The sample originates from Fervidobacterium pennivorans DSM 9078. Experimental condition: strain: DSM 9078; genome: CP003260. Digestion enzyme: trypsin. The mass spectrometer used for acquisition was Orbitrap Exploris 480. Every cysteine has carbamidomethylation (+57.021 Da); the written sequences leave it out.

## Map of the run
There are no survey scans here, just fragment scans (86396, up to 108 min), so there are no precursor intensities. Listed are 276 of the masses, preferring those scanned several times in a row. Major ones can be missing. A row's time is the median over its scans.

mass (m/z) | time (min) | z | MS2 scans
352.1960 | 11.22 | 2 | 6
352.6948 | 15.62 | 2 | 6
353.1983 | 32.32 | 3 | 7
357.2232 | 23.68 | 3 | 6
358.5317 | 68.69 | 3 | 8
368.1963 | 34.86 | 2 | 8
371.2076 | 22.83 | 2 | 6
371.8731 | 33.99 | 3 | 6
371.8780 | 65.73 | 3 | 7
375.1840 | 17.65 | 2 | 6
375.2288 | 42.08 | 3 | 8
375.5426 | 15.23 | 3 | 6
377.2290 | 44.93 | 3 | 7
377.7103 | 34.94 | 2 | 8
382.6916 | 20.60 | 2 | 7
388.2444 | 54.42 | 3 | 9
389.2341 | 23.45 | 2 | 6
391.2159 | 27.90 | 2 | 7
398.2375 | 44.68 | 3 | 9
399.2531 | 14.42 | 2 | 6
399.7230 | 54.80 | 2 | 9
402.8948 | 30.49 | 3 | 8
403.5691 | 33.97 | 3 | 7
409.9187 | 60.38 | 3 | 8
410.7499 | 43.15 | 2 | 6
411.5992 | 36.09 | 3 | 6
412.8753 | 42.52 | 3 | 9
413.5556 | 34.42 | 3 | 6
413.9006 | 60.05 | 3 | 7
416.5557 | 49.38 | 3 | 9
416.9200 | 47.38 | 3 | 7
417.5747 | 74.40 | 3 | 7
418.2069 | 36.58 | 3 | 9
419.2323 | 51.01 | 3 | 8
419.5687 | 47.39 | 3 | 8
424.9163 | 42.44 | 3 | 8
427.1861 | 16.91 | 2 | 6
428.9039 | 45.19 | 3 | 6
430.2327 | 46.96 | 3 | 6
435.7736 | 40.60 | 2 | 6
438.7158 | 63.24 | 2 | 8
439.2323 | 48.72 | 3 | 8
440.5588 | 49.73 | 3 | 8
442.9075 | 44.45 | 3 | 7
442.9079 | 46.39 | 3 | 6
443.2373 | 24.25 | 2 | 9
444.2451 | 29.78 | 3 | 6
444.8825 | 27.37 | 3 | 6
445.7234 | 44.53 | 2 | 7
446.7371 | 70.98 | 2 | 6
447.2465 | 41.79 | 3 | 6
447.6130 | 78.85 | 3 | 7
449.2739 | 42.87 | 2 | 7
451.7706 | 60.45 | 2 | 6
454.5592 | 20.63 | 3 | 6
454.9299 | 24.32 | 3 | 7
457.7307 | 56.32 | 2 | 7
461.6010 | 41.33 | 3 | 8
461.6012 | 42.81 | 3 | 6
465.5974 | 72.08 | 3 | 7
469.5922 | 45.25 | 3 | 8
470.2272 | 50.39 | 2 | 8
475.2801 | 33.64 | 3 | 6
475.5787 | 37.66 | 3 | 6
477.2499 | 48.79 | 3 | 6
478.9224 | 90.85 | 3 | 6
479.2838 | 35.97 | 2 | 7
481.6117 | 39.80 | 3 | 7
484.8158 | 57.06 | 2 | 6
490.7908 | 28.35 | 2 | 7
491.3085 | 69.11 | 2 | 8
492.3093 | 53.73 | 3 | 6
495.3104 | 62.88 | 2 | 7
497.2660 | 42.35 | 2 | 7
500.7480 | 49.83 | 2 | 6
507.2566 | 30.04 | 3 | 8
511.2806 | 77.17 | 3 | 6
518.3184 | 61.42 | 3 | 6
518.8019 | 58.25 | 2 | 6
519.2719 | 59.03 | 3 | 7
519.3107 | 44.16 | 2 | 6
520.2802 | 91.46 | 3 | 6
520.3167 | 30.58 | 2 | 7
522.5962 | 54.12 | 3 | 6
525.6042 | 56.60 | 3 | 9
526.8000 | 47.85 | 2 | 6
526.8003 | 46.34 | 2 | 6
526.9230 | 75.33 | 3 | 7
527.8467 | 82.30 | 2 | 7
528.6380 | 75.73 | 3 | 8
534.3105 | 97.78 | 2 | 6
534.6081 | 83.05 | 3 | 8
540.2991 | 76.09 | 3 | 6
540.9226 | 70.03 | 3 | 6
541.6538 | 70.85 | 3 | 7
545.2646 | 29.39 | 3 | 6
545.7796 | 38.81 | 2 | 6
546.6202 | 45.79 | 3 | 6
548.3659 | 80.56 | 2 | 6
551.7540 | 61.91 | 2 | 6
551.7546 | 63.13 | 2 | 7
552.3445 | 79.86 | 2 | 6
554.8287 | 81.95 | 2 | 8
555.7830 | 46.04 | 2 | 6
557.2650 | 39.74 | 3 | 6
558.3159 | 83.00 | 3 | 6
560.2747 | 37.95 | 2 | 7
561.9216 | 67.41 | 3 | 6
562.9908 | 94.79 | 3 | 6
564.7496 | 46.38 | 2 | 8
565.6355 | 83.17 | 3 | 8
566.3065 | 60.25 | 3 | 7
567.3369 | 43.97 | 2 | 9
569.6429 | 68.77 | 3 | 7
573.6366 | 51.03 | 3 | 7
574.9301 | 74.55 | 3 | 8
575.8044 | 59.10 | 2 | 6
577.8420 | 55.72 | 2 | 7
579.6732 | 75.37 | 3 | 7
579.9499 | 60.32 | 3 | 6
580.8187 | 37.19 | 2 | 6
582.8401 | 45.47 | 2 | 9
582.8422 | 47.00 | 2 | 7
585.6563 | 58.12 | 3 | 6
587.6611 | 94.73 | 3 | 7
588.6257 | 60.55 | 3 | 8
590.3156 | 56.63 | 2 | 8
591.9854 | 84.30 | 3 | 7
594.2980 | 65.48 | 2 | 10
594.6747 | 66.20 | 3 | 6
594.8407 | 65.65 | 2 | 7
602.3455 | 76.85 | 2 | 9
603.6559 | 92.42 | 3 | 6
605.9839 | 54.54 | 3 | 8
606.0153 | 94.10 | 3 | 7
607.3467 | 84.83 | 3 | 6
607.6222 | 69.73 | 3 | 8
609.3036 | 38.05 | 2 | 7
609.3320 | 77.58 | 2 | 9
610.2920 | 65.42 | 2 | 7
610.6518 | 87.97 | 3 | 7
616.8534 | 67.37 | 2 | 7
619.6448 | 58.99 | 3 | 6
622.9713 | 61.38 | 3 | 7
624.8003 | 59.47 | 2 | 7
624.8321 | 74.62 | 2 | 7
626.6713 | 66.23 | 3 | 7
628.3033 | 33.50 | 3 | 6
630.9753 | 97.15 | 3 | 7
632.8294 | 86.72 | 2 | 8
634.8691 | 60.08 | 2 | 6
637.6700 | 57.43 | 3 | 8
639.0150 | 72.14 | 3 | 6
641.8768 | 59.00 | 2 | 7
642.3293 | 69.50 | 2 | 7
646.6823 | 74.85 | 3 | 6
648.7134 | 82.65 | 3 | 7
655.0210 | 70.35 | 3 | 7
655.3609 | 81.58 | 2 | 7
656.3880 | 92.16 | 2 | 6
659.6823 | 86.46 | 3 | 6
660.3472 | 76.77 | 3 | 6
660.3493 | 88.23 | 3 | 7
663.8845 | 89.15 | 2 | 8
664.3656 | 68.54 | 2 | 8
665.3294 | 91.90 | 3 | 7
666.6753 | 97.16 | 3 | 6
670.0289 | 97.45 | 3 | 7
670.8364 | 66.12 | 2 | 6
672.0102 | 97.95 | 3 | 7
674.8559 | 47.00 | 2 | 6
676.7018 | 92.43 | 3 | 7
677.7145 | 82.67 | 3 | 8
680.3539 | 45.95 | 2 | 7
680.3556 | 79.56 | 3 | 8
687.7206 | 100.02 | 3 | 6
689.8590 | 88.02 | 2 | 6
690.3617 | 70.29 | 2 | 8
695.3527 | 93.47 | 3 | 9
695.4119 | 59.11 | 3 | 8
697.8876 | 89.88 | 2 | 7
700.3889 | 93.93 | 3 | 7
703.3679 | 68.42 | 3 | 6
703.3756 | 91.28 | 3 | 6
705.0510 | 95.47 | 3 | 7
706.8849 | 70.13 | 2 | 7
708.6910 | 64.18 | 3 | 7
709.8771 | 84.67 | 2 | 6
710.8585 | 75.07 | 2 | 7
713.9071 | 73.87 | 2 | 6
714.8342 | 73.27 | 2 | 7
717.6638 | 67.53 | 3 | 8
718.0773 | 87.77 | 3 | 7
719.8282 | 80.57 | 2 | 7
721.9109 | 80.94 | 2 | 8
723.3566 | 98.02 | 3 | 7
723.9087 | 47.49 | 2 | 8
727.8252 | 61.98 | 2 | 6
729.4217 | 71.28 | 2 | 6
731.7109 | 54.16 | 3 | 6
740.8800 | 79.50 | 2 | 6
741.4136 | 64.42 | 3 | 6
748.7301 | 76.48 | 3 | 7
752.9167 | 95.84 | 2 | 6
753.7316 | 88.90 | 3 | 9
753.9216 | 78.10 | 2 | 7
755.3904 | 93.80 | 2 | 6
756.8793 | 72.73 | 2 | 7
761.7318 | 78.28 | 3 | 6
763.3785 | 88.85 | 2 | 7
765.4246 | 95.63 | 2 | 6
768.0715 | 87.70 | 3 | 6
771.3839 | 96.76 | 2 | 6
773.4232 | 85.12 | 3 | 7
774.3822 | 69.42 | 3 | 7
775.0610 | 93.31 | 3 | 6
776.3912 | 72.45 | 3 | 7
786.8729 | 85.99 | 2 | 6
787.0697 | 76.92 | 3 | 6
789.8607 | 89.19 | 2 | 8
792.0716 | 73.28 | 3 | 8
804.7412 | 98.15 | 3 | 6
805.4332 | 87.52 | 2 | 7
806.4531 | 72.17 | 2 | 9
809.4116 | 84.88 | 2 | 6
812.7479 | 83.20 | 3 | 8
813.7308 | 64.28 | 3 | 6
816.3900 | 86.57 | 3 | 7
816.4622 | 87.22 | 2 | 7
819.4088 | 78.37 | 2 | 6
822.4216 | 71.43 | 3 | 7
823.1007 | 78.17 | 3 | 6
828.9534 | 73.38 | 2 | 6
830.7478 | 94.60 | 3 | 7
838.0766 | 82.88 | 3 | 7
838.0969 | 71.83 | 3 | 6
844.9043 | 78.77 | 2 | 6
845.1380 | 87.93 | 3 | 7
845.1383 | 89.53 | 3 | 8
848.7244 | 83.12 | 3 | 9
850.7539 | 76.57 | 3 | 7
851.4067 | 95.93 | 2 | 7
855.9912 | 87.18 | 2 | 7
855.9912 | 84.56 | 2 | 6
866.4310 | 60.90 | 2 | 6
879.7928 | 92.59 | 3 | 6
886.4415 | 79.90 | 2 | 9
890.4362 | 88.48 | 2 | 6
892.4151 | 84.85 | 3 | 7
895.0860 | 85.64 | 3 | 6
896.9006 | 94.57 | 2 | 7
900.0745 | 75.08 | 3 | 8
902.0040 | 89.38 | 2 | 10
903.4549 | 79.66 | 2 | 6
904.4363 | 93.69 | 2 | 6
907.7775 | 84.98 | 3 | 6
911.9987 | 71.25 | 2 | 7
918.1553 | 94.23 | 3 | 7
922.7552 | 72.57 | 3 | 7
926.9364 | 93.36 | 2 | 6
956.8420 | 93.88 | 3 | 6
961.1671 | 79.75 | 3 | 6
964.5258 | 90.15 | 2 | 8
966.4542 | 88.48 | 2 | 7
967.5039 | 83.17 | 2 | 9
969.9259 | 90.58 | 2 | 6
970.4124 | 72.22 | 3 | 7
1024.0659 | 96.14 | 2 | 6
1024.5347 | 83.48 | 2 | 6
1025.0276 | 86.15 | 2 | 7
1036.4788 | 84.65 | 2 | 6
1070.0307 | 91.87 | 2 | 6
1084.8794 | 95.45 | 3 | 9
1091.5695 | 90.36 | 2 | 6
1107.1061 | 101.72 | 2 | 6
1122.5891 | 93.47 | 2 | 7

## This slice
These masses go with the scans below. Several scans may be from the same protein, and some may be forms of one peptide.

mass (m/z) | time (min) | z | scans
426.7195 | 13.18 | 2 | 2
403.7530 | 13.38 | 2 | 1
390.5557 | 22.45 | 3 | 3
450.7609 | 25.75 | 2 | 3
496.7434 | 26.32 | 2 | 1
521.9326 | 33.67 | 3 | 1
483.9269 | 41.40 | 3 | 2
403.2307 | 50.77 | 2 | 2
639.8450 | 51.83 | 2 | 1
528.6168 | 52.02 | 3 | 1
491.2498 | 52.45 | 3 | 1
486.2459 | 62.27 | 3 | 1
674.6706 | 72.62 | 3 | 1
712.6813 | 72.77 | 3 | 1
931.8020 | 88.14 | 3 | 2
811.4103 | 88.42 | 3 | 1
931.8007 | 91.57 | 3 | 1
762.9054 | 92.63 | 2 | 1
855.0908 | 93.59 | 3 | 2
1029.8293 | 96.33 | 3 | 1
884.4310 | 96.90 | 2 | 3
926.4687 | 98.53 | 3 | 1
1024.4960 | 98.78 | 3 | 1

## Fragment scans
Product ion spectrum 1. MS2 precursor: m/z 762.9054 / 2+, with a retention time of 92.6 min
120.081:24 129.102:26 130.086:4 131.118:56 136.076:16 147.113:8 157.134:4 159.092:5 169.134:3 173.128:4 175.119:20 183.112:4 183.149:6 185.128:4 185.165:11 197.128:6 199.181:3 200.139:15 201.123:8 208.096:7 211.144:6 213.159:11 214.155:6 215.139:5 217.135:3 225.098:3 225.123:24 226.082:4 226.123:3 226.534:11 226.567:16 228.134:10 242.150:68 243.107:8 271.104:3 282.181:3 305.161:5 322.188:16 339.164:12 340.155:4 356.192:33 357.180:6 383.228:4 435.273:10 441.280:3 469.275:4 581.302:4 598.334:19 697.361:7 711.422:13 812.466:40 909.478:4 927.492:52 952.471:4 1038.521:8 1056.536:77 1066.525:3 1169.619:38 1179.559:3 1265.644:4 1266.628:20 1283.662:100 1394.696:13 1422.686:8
Annotation: 175.119: y1 +R | 322.188: y2 +F | 435.273: y3 +I | 598.334: y4 +Y | 711.422: y5 +L | 812.466: y6 +T | 1056.536: y8 +ED | 1169.619: y9 +L | 1283.662: y10 +N | 242.150: b2 +LQ | 356.192: b3 +N | 469.275: b4 +L | 305.161: y2-NH3 | 1038.521: y8-H2O | 1265.644: y10-H2O | 1266.628: y10-NH3 | 1394.696: y11-NH3 | 697.361: y11-H2O^2 | 225.123: b2-NH3 | 339.164: b3-NH3 | 214.155: a2 | 441.280: a4 | 197.128: int(TL-H2O) | 200.139: int(NL-CO) | 215.139: int(TL) | 228.134: int(NL) | 243.107: int(QN) | 120.081: imm(F) | 136.076: imm(Y)
Candidates: {"LQNLEDTLYIFR": "99%"}
Protein: Glycoside hydrolase (Ferpe_1204, H9UCP9)

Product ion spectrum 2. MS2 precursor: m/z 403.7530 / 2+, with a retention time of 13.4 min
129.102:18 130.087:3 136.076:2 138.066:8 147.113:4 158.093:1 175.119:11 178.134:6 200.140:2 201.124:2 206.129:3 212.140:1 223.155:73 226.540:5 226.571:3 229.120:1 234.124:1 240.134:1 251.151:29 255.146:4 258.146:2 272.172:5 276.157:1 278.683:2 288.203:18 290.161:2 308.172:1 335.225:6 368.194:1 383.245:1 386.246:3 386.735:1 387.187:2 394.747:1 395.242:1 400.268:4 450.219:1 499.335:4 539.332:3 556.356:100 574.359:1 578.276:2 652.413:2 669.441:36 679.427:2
Annotation: 175.119: y1 +R | 272.172: y2 +P | 400.268: y3 +K | 499.335: y4 +V | 556.356: y5 +G | 278.683: y5^2 | 669.441: y6 +I | 335.225: y6^2 | 251.151: b2 +HI | 308.172: b3 +G | 158.093: y1-NH3 | 255.146: y2-NH3 | 539.332: y5-NH3 | 652.413: y6-NH3 | 290.161: b3-H2O | 223.155: a2 | 394.747: precursor-H2O^2 | 395.242: precursor-NH3^2
Candidates: {"HIGVKPR": "99%"}
Protein: Glycoside hydrolase (Ferpe_1204, H9UCP9)

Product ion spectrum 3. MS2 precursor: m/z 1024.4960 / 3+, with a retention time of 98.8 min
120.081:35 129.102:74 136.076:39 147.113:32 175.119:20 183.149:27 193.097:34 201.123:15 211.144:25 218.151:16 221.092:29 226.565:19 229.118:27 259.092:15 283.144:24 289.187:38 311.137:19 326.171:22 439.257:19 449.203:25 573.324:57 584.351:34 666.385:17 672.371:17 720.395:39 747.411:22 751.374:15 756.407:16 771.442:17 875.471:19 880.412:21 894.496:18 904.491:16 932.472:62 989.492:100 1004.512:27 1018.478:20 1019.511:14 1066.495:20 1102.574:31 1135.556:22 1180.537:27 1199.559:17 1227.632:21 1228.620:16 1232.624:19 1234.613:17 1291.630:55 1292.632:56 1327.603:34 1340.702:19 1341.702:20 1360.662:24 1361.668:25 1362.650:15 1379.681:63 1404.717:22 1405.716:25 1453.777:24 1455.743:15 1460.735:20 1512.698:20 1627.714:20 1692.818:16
Annotation: 175.119: y1 +R | 584.351: y5 | 747.411: y6 +Y | 875.471: y7 +Q | 1004.512: y8 +E | 1135.556: y9 +M | 1379.681: y11 +PF | 221.092: b2 +GY | 449.203: b4 +LD | 1692.818: b15 | 1361.668: y11-H2O | 1362.650: y11-NH3 | 1360.662: y23-H2O^2 | 193.097: a2 | 120.081: imm(F) | 136.076: imm(Y)
Candidates: {"GYLDIITCNATHGYLPFMEQYPQAIR": "90%"}
Protein: Glycoside hydrolase (Ferpe_1204, H9UCP9)
Probably co-isolated: IDPILNEVKPDAFLVLGDTNSCLAAIAAK (3+, m/z 1023.55): 147.113: y1 | 218.151: y2 | 229.118: b2 | 289.187: y3 | 326.171: b3 | 439.257: b4 | 666.385: b6 | 894.496: b8 | 904.491: y9 | 1234.613: y12 | 1291.630: y13 | 1404.717: y14

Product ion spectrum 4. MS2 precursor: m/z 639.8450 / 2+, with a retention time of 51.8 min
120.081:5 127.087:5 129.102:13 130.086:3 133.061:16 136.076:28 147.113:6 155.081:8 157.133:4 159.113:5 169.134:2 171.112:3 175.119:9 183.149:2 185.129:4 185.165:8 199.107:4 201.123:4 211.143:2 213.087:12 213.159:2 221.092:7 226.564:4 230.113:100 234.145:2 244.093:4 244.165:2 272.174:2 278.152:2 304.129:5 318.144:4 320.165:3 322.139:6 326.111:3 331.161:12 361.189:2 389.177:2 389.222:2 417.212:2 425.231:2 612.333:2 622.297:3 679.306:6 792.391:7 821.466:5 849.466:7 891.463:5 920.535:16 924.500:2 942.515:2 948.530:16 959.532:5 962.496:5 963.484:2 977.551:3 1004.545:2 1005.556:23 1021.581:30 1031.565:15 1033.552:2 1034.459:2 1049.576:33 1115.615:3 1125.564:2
Annotation: 133.061: y1 +N | 230.113: y2 +P | 331.161: y3 +T | 959.532: y8 | 1115.615: y10 +GV | 221.092: b2 +YG | 849.466: b7 | 425.231: b7^2 | 948.530: b8 +V | 1049.576: b9 +T | 213.087: y2-NH3 | 622.297: b5-NH3 | 1031.565: b9-H2O | 821.466: a7 | 920.535: a8 | 1021.581: a9 | 171.112: int(TP-CO) | 183.149: int(PI-CO) | 185.165: int(IV-CO) | 199.107: int(TP) | 201.123: int(VT) | 211.143: int(PI) | 213.159: int(IV) | 136.076: imm(Y)
Candidates: {"YGVYRPIVTPN": "99%"}
Protein: Glycoside hydrolase (Ferpe_1204, H9UCP9)

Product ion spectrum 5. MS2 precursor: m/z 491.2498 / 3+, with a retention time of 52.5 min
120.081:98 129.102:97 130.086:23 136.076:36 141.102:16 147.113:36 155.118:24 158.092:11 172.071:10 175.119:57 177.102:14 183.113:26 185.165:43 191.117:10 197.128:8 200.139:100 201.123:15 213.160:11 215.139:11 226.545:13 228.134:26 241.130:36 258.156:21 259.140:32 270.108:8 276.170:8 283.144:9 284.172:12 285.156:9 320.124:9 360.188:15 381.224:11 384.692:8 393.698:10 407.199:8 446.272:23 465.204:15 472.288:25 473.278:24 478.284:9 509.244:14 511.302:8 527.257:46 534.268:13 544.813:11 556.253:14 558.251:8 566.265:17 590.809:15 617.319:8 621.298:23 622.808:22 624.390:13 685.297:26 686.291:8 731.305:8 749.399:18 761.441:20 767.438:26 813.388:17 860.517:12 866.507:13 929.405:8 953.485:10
Annotation: 175.119: y1 +R | 556.253: y4 +YM[Oxidation]A | 685.297: y5 +E | 813.388: y6 +K | 407.199: y6^2 | 509.244: y8^2 +GF | 566.265: y9^2 +N | 622.808: y10^2 +L | 228.134: b2 +NI | 158.092: y1-NH3 | 621.298: y5-CH4SO | 953.485: y8-CH4SO | 534.268: y9-CH4SO^2 | 590.809: y10-CH4SO^2 | 200.139: a2 | 285.156: int(LNG) | 120.081: imm(F) | 136.076: imm(Y)
Candidates: {"NILNGFKEYM[Oxidation]AR": "99%"}
Protein: Glycoside hydrolase (Ferpe_1204, H9UCP9)

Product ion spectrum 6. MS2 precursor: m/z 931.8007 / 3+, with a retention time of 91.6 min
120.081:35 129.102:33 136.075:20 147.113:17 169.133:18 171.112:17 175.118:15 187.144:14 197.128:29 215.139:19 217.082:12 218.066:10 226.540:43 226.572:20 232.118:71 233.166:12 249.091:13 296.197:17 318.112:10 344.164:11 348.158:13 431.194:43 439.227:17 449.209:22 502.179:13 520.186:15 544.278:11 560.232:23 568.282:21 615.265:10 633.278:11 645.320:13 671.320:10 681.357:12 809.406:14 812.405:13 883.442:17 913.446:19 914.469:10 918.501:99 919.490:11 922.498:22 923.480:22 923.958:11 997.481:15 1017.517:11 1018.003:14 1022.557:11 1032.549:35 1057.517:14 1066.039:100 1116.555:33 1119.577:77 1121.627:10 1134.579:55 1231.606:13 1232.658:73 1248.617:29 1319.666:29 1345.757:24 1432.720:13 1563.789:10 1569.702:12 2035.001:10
Annotation: 147.113: y1 +K | 439.227: y3 +YE | 681.357: y5 +NK | 809.406: y6 +Q | 922.498: y7 +L | 1134.579: y9 +PD | 1248.617: y10 +N | 1319.666: y11 +A | 1432.720: y12 +L | 1563.789: y13 +M | 1017.517: y17^2 | 1066.039: y18^2 +P | 1116.555: y19^2 +T | 215.139: b2 +LT | 449.209: b4 +M[Oxidation]S | 129.102: y1-H2O | 1231.606: y10-NH3 | 1057.517: y18-NH3^2 | 197.128: b2-H2O | 344.164: b3-H2O | 431.194: b4-H2O | 544.278: b5-H2O | 645.320: b6-H2O | 187.144: a2 | 348.158: int(M[Oxidation]SI) | 568.282: int(PPLME) | 136.075: imm(Y)
Candidates: {"LTM[Oxidation]SITPPLMEMLANPDLQNKYEK": "99%"}
Protein: Glycoside hydrolase (Ferpe_1204, H9UCP9)

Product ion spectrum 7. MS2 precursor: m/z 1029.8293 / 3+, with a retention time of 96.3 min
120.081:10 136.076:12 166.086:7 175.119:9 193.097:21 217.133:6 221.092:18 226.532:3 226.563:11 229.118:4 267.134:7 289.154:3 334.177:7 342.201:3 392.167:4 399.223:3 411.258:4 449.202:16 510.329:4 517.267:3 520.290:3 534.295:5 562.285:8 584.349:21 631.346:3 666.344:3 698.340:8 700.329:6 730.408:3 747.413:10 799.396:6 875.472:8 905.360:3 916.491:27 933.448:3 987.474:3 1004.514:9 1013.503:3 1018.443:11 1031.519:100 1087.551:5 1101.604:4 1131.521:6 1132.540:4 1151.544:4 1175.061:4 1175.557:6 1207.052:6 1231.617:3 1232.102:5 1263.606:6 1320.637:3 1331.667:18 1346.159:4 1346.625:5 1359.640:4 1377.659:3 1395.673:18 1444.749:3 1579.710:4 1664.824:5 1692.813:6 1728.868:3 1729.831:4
Against scan 3, this peptide measures about 16.00 Da heavier. Recurring here: that scan's b2, b4, b15, y1, y5, y6, y7 and y8. Shifted by that mass: that scan's y9 to 1151.544, y11 to 1395.673.
Annotation: 175.119: y1 +R | 584.349: y5 | 747.413: y6 +Y | 875.472: y7 +Q | 1004.514: y8 +E | 1151.544: y9 +M[Oxidation] | 1395.673: y11 +PF | 698.340: y11^2 | 1728.868: y14 +GYL | 933.448: y15^2 +H | 1207.052: y20^2 | 1263.606: y21^2 +I | 1377.659: y23^2 +DI | 221.092: b2 +GY | 334.177: b3 +L | 449.202: b4 +D | 562.285: b5 +I | 1359.640: b12 | 1579.710: b14 +GY | 1692.813: b15 +L | 987.474: y8-NH3 | 1087.551: y9-CH4SO | 1331.667: y11-CH4SO | 666.344: y11-CH4SO^2 | 1444.749: y12-CH4SO | 1175.061: y20-CH4SO^2 | 700.329: b13-NH3^2 | 193.097: a2 | 534.295: a5 | 229.118: int(LD) | 342.201: int(LDI) | 120.081: imm(F) | 136.076: imm(Y) | 1175.557: y20-CH4SO^2+i
Candidates: {"GYLDIITCNATHGYLPFM[Oxidation]EQYPQAIR": "99%"}
Protein: Glycoside hydrolase (Ferpe_1204, H9UCP9)

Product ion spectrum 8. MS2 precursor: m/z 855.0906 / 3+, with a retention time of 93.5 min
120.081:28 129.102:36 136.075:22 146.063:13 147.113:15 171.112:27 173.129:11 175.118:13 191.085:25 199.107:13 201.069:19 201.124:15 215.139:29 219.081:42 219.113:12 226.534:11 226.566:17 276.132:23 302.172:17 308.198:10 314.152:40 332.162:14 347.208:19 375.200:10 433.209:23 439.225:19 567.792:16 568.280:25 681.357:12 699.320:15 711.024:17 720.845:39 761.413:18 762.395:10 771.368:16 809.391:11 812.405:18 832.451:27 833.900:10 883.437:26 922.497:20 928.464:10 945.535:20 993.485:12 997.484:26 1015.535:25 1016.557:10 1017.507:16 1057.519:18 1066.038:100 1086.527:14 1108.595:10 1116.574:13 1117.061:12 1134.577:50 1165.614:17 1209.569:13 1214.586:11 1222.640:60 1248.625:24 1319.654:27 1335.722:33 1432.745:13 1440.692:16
Against scan 6, this peptide measures about 230.13 Da lighter. The peaks in common include scan 6's y7, y9, y10, y11, y12, y17^2, y18^2 and y19^2. Shifted by that mass: scan 6's b4 to 219.081 (b2 here).
Annotation: 147.113: y1 +K | 439.225: y3 +YE | 681.357: y5 +NK | 922.497: y7 +LQ | 1134.577: y9 +PD | 567.792: y9^2 | 1248.625: y10 +N | 1319.654: y11 +A | 1432.745: y12 +L | 1017.507: y17^2 | 1066.038: y18^2 +P | 1116.574: y19^2 +T | 219.081: b2 +MS | 332.162: b3 +I | 433.209: b4 +T | 129.102: y1-H2O | 1057.519: y18-NH3^2 | 201.069: b2-H2O | 314.152: b3-H2O | 191.085: a2 | 302.172: int(SIT) | 308.198: int(PPL) | 568.280: int(PPLME) | 699.320: int(PPLMEM) | 136.075: imm(Y)
Candidates: {"MSITPPLMEMLANPDLQNKYEK": "99%"}
Protein: Glycoside hydrolase (Ferpe_1204, H9UCP9)

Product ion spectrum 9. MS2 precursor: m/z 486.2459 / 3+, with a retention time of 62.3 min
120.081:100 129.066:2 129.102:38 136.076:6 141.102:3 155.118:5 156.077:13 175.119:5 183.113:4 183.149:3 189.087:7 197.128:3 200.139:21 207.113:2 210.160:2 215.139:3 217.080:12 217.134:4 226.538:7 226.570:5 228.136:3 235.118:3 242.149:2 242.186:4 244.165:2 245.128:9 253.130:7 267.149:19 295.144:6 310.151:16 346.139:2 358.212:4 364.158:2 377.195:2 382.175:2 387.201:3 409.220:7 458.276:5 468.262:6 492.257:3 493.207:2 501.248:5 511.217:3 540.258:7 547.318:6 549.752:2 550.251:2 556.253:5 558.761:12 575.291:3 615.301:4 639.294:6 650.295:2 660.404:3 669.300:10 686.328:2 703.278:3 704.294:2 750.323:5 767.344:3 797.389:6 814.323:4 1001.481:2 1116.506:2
Relative to scan 5, the neutral mass is about 15.01 Da lighter. Recurring here: scan 5's b2 and y1. Shifted by that mass, divided by the ion's charge: scan 5's y9^2 to 558.761, y10^2 to 615.301.
Annotation: 175.119: y1 +R | 377.195: y3 +MA | 540.258: y4 +Y | 669.300: y5 +E | 797.389: y6 +K | 1001.481: y8 +GF | 501.248: y8^2 | 1116.506: y9 +N[Deamidated] | 558.761: y9^2 | 615.301: y10^2 +L | 228.136: b2 +NI | 549.752: y9-H2O^2 | 550.251: y9-NH3^2 | 200.139: a2 | 120.081: imm(F) | 136.076: imm(Y)
Candidates: {"NILN[Deamidated]GFKEYMAR": "99%"}
Protein: Glycoside hydrolase (Ferpe_1204, H9UCP9)

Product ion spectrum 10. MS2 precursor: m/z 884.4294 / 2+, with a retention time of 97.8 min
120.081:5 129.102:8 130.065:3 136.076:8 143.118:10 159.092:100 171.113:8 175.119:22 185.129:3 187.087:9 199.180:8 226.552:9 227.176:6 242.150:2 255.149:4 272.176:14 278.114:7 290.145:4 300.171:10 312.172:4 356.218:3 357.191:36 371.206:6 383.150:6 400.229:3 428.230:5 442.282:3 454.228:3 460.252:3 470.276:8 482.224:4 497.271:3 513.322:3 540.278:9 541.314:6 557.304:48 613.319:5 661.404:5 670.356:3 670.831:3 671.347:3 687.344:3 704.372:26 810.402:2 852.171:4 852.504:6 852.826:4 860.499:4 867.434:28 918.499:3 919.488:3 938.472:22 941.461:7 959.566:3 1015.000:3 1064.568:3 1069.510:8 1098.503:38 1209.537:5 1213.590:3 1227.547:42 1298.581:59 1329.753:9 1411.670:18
Annotation: 175.119: y1 +R | 290.145: y2 +D | 460.252: y4 +GL | 557.304: y5 +P | 704.372: y6 +F | 867.434: y7 +Y | 938.472: y8 +A | 1098.503: y9 +C | 1227.547: y10 +E | 1298.581: y11 +A | 1411.670: y12 +L | 171.113: b2 +GI | 357.191: b3 +W | 470.276: b4 +L | 541.314: b5 +A | 670.356: b6 +E | 540.278: y5-NH3 | 687.344: y6-NH3 | 1209.537: y10-H2O | 143.118: a2 | 442.282: a4 | 513.322: a5 | 185.129: int(LA) | 272.176: int(IW-CO) | 300.171: int(IW) | 371.206: int(WLA) | 120.081: imm(F) | 136.076: imm(Y) | 159.092: imm(W)
Candidates: {"GIWLAECAYFPGLDR": "99%"}
Protein: Glycoside hydrolase (Ferpe_1204, H9UCP9)

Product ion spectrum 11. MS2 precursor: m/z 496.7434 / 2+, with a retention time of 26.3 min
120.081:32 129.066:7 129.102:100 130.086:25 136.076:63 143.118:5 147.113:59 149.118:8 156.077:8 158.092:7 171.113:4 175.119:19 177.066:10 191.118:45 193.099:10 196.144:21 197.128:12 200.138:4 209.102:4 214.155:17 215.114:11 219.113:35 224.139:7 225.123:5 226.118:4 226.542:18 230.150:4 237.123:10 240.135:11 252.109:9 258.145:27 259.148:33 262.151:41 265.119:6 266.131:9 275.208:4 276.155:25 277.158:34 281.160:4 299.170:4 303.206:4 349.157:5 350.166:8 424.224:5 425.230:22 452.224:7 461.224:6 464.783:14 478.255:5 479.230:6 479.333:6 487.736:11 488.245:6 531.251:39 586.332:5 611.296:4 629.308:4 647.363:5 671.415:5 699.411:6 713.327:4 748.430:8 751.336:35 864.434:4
Annotation: 175.119: y1 +R | 262.151: y2 +S | 531.251: y5 +PGD | 266.131: y5^2 | 751.336: y7 +GY | 299.170: b3 +QIG | 158.092: y1-NH3 | 224.139: b2-H2O | 225.123: b2-NH3 | 281.160: b3-H2O | 713.327: b7-H2O | 214.155: a2 | 487.736: precursor-H2O^2 | 136.076: imm(Y)
Candidates: {"QIGYPGDSR": "99%"}
Protein: Glycoside hydrolase (Ferpe_1204, H9UCP9)

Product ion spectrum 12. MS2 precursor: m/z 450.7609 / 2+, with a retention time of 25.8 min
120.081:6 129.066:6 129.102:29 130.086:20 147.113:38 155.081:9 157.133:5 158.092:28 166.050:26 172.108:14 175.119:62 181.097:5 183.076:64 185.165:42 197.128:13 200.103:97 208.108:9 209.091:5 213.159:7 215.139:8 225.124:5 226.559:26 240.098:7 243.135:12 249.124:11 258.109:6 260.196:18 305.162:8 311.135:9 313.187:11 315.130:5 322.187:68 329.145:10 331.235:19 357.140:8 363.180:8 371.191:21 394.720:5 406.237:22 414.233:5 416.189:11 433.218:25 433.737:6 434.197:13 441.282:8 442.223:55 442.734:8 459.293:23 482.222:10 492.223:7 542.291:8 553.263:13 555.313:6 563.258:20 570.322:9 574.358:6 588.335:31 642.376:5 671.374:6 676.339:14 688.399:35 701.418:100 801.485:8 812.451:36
Annotation: 147.113: y1 +K | 260.196: y2 +I | 331.235: y3 +A | 459.293: y4 +Q | 588.335: y5 +E | 701.418: y6 +L | 200.103: b2 +AQ | 313.187: b3 +L | 129.102: y1-H2O | 130.086: y1-NH3 | 441.282: y4-H2O | 570.322: y5-H2O | 812.451: y7-NH3 | 406.237: y7-H2O^2 | 183.076: b2-NH3 | 553.263: b5-NH3 | 172.108: a2 | 215.139: int(LE-CO) | 225.124: int(LE-H2O) | 240.098: int(EQ-H2O) | 243.135: int(LE) | 258.109: int(EQ) | 311.135: int(EQA-H2O) | 329.145: int(EQA) | 371.191: int(QLE)
Candidates: {"AQLEQAIK": "99%"}
Protein: Glycoside hydrolase (Ferpe_1204, H9UCP9)

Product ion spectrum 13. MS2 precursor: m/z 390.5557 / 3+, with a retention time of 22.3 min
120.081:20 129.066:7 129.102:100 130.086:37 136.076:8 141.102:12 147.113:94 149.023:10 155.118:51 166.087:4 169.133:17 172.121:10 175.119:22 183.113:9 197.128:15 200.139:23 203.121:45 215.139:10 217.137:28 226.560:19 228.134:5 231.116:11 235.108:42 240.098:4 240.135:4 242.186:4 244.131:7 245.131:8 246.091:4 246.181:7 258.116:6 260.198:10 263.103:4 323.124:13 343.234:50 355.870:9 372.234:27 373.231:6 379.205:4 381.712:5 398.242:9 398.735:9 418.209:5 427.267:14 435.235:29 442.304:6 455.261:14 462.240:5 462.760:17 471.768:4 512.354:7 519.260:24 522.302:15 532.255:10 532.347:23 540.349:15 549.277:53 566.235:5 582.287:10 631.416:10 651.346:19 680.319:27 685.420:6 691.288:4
Annotation: 147.113: y1 +K | 246.181: y2 +V | 343.234: y3 +P | 172.121: y3^2 | 442.304: y4 +V | 685.420: y6 +DK | 471.768: y8^2 +EQ | 228.134: b2 +NL | 129.102: y1-H2O | 130.086: y1-NH3 | 398.242: y7-H2O^2 | 398.735: y7-NH3^2 | 462.760: y8-H2O^2 | 200.139: a2
Candidates: {"NLEQDKVPVK": "99%"}
Protein: Glycoside hydrolase (Ferpe_1204, H9UCP9)

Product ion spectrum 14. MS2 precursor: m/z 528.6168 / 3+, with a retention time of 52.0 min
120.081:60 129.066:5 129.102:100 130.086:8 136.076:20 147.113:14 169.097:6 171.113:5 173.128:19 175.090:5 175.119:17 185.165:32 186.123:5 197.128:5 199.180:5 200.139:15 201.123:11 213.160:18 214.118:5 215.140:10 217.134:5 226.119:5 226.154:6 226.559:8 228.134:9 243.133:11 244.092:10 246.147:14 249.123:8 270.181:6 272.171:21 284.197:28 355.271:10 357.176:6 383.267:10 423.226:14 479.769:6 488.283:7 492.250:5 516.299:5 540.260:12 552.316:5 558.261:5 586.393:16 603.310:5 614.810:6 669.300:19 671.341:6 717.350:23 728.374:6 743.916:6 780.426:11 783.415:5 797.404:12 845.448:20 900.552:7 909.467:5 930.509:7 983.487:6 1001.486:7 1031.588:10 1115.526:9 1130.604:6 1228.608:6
Against scan 9, this peptide measures about 127.11 Da heavier. Recurring here: that scan's y1, y4, y5, y6 and y8.
Annotation: 175.119: y1 +R | 540.260: y4 +YMA | 669.300: y5 +E | 797.404: y6 +K | 1001.486: y8 +GF | 1115.526: y9 +N | 1228.608: y10 +L | 614.810: y10^2 | 728.374: y12^2 +NI | 226.119: b2-NH3 | 226.154: b4-H2O^2 | 120.081: imm(F) | 136.076: imm(Y)
Candidates: {"KNILNGFKEYMAR": "99%"}
Protein: Glycoside hydrolase (Ferpe_1204, H9UCP9)

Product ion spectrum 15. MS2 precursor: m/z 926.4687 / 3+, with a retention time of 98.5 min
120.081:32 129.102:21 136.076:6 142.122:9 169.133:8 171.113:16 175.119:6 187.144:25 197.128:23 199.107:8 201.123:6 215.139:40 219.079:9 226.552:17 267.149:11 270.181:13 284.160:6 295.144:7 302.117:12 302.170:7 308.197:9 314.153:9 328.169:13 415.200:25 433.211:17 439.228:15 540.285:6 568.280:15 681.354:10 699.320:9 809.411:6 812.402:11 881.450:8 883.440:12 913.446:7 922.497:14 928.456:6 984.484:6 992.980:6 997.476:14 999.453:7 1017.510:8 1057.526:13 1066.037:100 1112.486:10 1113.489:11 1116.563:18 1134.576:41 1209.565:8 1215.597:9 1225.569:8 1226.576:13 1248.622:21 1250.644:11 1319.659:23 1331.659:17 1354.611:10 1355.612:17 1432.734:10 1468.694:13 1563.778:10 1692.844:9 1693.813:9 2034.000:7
Relative to scan 6, this peptide measures about 16.00 Da lighter. The peaks in common include that scan's y9, y10, y11, y12, y13, y17^2, y18^2 and y19^2. Moved by the same mass: that scan's b4 to 433.211.
Annotation: 284.160: y4^2 | 681.354: y5 +N | 809.411: y6 +Q | 922.497: y7 +L | 1134.576: y9 +PD | 1248.622: y10 +N | 1319.659: y11 +A | 1432.734: y12 +L | 1563.778: y13 +M | 1692.844: y14 +E | 2034.000: y17 +PLM | 1017.510: y17^2 | 1066.037: y18^2 +P | 1116.563: y19^2 +T | 215.139: b2 +LT | 433.211: b4 +MS | 129.102: y1-H2O | 1057.526: y18-NH3^2 | 197.128: b2-H2O | 328.169: b3-H2O | 415.200: b4-H2O | 187.144: a2 | 171.113: int(TP-CO) | 199.107: int(TP) | 201.123: int(SI) | 219.079: int(MS) | 302.170: int(SIT) | 308.197: int(PPL) | 568.280: int(PPLME) | 699.320: int(PPLMEM) | 136.076: imm(Y)
Candidates: {"LTMSITPPLMEMLANPDLQNKYEK": "99%"}
Protein: Glycoside hydrolase (Ferpe_1204, H9UCP9)

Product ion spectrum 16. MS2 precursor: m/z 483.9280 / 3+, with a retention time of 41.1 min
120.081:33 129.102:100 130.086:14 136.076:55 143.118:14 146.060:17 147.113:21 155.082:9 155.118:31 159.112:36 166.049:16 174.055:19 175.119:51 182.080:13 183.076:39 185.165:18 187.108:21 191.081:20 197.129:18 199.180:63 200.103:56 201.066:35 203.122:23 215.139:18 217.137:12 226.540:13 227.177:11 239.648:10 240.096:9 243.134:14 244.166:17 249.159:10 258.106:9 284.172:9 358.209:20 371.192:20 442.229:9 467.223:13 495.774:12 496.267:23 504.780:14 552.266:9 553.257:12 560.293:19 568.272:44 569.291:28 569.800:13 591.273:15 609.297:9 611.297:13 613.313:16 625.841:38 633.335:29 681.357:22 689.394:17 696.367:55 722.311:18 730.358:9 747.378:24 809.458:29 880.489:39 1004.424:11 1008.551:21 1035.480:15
Compared with scan 12, the neutral mass is about 549.25 Da heavier. Recurring here: that scan's b2. Moved by the same mass: scan 12's y1 to 696.367 (y5 here), y2 to 809.458 (y6 here), y3 to 880.489 (y7 here), y4 to 1008.551 (y8 here).
Annotation: 175.119: y1 +R | 467.223: y3 +YE | 568.272: y4 +T | 696.367: y5 +K | 809.458: y6 +I | 880.489: y7 +A | 1008.551: y8 +Q | 504.780: y8^2 | 625.841: y10^2 +LE | 200.103: b2 +AQ | 442.229: b4 +LE | 495.774: y8-H2O^2 | 496.267: y8-NH3^2 | 560.293: y9-H2O^2 | 681.357: y11-NH3^2 | 183.076: b2-NH3 | 553.257: b5-NH3 | 371.192: int(QLE) | 136.076: imm(Y)
Candidates: {"AQLEQAIKTYER": "99%"}
Protein: Glycoside hydrolase (Ferpe_1204, H9UCP9)

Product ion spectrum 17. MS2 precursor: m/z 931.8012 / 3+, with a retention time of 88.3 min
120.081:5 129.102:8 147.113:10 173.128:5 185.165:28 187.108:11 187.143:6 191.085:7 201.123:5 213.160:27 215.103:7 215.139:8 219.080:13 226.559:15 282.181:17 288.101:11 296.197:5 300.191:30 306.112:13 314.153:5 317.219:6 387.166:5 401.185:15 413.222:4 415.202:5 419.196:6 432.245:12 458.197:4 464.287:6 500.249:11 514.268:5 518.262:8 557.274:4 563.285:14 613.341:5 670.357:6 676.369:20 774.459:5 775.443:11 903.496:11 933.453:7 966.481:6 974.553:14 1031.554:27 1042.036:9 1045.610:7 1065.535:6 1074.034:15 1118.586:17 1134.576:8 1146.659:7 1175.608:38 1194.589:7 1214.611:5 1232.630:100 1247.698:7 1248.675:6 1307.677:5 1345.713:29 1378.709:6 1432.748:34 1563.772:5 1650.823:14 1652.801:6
Same precursor as scan 6, but 3 min earlier. A modification may sit on another residue here, which would move the fragments between the two sites. Recurring here: scan 6's b2, y1, y9, y12 and y13.
Annotation: 147.113: y1 +K | 1134.576: y9 | 1432.748: y12 +LAN | 1563.772: y13 +M | 1074.034: y18^2 | 215.139: b2 +LT | 129.102: y1-H2O | 1042.036: y18-CH4SO^2 | 415.202: b4-H2O | 187.143: a2
Candidates: {"LTMSITPPLM[Oxidation]EMLANPDLQNKYEK": "60%", "LTMSITPPLMEM[Oxidation]LANPDLQNKYEK": "30%"}
The fragments leave the site open.
Protein: Glycoside hydrolase (Ferpe_1204, H9UCP9)
Probably co-isolated: IVSMSLGGSGAQVLMDAVK (2+, m/z 931.99): 213.160: b2 | 300.191: b3 | 317.219: y3 | 432.245: y4 | 518.262: b5 | 563.285: y5 | 676.369: y6 | 775.443: y7 | 903.496: y8 | 1031.554: y10 | 1118.586: y11 | 1175.608: y12 | 1232.630: y13 | 1345.713: y14 | 1650.823: y17

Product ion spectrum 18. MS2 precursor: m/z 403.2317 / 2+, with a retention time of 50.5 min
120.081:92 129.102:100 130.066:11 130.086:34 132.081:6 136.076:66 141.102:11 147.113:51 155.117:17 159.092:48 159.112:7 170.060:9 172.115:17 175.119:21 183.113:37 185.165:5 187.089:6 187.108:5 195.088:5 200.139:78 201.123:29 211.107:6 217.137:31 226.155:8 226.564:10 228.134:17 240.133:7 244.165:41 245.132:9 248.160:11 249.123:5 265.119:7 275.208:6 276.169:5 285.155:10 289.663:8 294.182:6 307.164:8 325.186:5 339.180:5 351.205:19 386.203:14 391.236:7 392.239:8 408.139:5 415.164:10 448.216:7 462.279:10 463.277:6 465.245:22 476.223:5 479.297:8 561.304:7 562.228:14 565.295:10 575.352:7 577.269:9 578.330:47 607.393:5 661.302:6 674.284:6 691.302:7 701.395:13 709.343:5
Annotation: 147.113: y1 +K | 294.182: y2 +F | 351.205: y3 +G | 465.245: y4 +N | 578.330: y5 +L | 228.134: b2 +NI | 129.102: y1-H2O | 130.086: y1-NH3 | 276.169: y2-H2O | 448.216: y4-NH3 | 561.304: y5-NH3 | 211.107: b2-NH3 | 200.139: a2 | 285.155: int(LNG) | 120.081: imm(F)
Candidates: {"NILNGFK": "99%"}
Protein: Glycoside hydrolase (Ferpe_1204, H9UCP9)

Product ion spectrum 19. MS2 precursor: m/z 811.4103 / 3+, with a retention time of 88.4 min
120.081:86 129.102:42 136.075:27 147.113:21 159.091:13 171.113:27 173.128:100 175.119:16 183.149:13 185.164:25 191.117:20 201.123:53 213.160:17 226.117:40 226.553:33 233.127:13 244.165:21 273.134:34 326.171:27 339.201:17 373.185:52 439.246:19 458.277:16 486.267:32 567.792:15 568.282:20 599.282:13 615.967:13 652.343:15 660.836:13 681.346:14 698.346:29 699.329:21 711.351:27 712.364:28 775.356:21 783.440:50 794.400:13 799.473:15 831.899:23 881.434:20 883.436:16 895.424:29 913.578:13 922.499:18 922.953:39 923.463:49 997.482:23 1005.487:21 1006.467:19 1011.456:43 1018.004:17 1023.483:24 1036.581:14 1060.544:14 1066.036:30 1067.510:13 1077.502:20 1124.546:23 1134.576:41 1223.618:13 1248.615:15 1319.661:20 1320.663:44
Against scan 8, the neutral mass is about 131.04 Da lighter. Shared peaks include that scan's y1, y7, y9, y9^2, y10, y11 and y18^2. Shifted by that mass: that scan's b3 to 201.123 (b2 here).
Annotation: 147.113: y1 +K | 922.499: y7 | 1134.576: y9 +PD | 567.792: y9^2 | 1248.615: y10 +N | 1319.661: y11 +A | 1066.036: y18^2 | 201.123: b2 +SI | 129.102: y1-H2O | 173.128: a2 | 326.171: int(PDL) | 568.282: int(PPLME) | 136.075: imm(Y)
Candidates: {"SITPPLMEMLANPDLQNKYEK": "90%"}
Protein: Glycoside hydrolase (Ferpe_1204, H9UCP9)

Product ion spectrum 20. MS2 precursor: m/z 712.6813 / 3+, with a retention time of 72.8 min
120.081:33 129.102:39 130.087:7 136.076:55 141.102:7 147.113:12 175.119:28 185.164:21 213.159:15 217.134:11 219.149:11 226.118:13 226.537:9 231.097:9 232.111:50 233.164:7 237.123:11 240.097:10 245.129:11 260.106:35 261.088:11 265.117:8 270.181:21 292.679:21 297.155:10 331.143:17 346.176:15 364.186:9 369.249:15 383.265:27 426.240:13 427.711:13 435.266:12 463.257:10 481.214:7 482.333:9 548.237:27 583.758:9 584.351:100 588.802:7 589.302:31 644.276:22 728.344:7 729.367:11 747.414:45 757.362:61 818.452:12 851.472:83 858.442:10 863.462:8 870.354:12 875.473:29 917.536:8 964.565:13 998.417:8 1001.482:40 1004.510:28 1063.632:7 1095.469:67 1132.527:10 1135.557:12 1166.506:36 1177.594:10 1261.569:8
Compared with scan 3, the neutral mass is about 935.44 Da lighter. Recurring here: scan 3's y1, y5, y6, y7, y8 and y9. Shifted by that mass: scan 3's b15 to 757.362 (b7 here).
Annotation: 175.119: y1 +R | 584.351: y5 | 292.679: y5^2 | 747.414: y6 +Y | 875.473: y7 +Q | 1004.510: y8 +E | 1135.557: y9 +M | 481.214: b5 | 644.276: b6 +Y | 757.362: b7 +L | 427.711: b8^2 +P | 1001.482: b9 +F | 1132.527: b10 +M | 1261.569: b11 +E | 858.442: y7-NH3 | 729.367: a7 | 297.155: int(PQA) | 120.081: imm(F) | 136.076: imm(Y)
Candidates: {"NATHGYLPFMEQYPQAIR": "99%"}
Protein: Glycoside hydrolase (Ferpe_1204, H9UCP9)

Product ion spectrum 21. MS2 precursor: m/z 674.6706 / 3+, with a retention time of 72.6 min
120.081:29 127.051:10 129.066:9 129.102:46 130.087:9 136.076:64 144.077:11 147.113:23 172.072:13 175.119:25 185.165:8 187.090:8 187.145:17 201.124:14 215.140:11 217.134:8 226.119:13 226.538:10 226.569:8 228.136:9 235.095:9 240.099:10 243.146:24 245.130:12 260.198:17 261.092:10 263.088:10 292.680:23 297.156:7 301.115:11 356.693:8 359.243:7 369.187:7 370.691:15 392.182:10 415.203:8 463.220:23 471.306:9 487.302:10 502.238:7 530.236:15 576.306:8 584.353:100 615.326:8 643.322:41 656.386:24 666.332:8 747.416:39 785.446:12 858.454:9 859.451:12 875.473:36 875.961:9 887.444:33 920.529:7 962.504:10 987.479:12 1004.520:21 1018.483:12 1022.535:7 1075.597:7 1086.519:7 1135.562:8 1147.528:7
Relative to scan 20, the neutral mass is about 114.03 Da lighter. Recurring here: that scan's y1, y5, y5^2, y6, y7, y8 and y9. Moved by the same mass, divided by the ion's charge: scan 20's b6 to 530.236 (b5 here), b7 to 643.322 (b6 here), b8^2 to 370.691 (b7^2 here), b9 to 887.444 (b8 here), b10 to 1018.483 (b9 here).
Annotation: 175.119: y1 +R | 359.243: y3 +AI | 487.302: y4 +Q | 584.353: y5 +P | 292.680: y5^2 | 747.416: y6 +Y | 875.473: y7 +Q | 1004.520: y8 +E | 1135.562: y9 +M | 530.236: b5 | 643.322: b6 +L | 370.691: b7^2 +P | 887.444: b8 +F | 1018.483: b9 +M | 1147.528: b10 +E | 858.454: y7-NH3 | 615.326: a6 | 859.451: a8 | 217.134: int(PF-CO) | 226.119: int(PQ) | 245.130: int(PF) | 261.092: int(ME) | 297.156: int(PQA) | 120.081: imm(F) | 136.076: imm(Y)
Candidates: {"ATHGYLPFMEQYPQAIR": "99%"}
Protein: Glycoside hydrolase (Ferpe_1204, H9UCP9)

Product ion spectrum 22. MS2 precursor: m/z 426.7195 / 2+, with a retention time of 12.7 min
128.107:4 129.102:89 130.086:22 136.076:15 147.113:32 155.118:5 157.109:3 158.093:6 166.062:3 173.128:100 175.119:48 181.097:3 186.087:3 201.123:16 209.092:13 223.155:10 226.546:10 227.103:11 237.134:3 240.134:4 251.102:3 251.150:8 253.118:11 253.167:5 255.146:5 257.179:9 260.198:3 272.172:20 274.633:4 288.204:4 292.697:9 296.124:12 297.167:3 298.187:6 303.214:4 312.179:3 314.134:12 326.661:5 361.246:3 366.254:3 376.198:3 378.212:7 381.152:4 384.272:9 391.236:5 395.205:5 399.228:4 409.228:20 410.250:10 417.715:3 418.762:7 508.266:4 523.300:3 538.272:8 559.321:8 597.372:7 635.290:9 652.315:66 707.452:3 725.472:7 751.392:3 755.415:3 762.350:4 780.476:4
Annotation: 175.119: y1 +R | 272.172: y2 +P | 409.228: y3 +H | 538.272: y4 +E | 652.315: y5 +N | 326.661: y5^2 | 376.198: y6^2 +V | 201.123: b2 +TV | 157.109: y1-H2O | 158.093: y1-NH3 | 255.146: y2-NH3 | 635.290: y5-NH3 | 173.128: a2 | 417.715: precursor-H2O^2 | 381.152: int(NEH)
Candidates: {"TVNEHPR": "99%"}
Protein: Glycoside hydrolase (Ferpe_1204, H9UCP9)

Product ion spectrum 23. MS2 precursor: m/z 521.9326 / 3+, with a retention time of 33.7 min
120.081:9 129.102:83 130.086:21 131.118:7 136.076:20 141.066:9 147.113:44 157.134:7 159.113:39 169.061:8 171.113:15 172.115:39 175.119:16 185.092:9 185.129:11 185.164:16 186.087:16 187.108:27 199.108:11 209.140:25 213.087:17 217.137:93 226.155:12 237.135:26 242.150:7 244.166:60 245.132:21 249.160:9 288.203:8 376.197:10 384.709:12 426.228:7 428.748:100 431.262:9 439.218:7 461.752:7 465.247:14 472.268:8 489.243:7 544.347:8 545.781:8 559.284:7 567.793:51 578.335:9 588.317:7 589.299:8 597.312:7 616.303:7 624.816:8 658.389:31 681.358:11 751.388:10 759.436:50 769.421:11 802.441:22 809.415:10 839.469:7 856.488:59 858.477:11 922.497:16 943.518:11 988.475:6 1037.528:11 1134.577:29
Relative to scan 19, the neutral mass is about 868.43 Da lighter. Shared peaks include that scan's y1, y7, y9 and y9^2.
Annotation: 147.113: y1 +K | 439.218: y3 +YE | 681.358: y5 +NK | 809.415: y6 +Q | 922.497: y7 +L | 461.752: y7^2 | 1037.528: y8 +D | 1134.577: y9 +P | 567.793: y9^2 | 624.816: y10^2 +N | 245.132: b2 +ML | 129.102: y1-H2O | 130.086: y1-NH3 | 559.284: y9-NH3^2 | 616.303: y10-NH3^2 | 217.137: a2 | 136.076: imm(Y)
Candidates: {"MLANPDLQNKYEK": "99%"}
Protein: Glycoside hydrolase (Ferpe_1204, H9UCP9)

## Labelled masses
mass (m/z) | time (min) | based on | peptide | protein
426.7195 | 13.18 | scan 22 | TVNEHPR | Glycoside hydrolase (H9UCP9)
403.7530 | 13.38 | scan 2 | HIGVKPR | Glycoside hydrolase (H9UCP9)
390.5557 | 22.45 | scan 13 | NLEQDKVPVK | Glycoside hydrolase (H9UCP9)
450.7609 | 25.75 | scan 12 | AQLEQAIK | Glycoside hydrolase (H9UCP9)
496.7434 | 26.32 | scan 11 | QIGYPGDSR | Glycoside hydrolase (H9UCP9)
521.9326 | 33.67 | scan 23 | MLANPDLQNKYEK | Glycoside hydrolase (H9UCP9)
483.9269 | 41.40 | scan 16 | AQLEQAIKTYER | Glycoside hydrolase (H9UCP9)
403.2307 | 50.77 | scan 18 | NILNGFK | Glycoside hydrolase (H9UCP9)
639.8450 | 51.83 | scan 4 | YGVYRPIVTPN | Glycoside hydrolase (H9UCP9)
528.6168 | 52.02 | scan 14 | KNILNGFKEYMAR | Glycoside hydrolase (H9UCP9)
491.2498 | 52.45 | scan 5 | NILNGFKEYM[Oxidation]AR | Glycoside hydrolase (H9UCP9)
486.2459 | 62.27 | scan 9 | NILN[Deamidated]GFKEYMAR | Glycoside hydrolase (H9UCP9)
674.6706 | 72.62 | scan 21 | ATHGYLPFMEQYPQAIR | Glycoside hydrolase (H9UCP9)
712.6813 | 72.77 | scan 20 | NATHGYLPFMEQYPQAIR | Glycoside hydrolase (H9UCP9)
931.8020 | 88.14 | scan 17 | LTMSITPPLM[Oxidation]EMLANPDLQNKYEK (site uncertain) | Glycoside hydrolase (H9UCP9)
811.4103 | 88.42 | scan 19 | SITPPLMEMLANPDLQNKYEK | Glycoside hydrolase (H9UCP9)
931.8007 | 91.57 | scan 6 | LTM[Oxidation]SITPPLMEMLANPDLQNKYEK | Glycoside hydrolase (H9UCP9)
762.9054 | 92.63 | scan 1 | LQNLEDTLYIFR | Glycoside hydrolase (H9UCP9)
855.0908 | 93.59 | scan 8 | MSITPPLMEMLANPDLQNKYEK | Glycoside hydrolase (H9UCP9)
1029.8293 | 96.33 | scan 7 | GYLDIITCNATHGYLPFM[Oxidation]EQYPQAIR | Glycoside hydrolase (H9UCP9)
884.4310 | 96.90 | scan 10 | GIWLAECAYFPGLDR | Glycoside hydrolase (H9UCP9)
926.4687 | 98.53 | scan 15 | LTMSITPPLMEMLANPDLQNKYEK | Glycoside hydrolase (H9UCP9)
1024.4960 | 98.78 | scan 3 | GYLDIITCNATHGYLPFMEQYPQAIR | Glycoside hydrolase (H9UCP9)

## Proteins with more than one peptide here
- Scans 1, 2, 3, 4, 5, 6, 7, 8, 9, 10, 11, 12, 13, 14, 15, 16, 17, 18, 19, 20, 21, 22 and 23: 19 peptides of Glycoside hydrolase (Ferpe_1204, H9UCP9). These scans cover residues 42-75, 91-97, 106-117, 122-194, 220-230 and 249-257 of its 527 residues.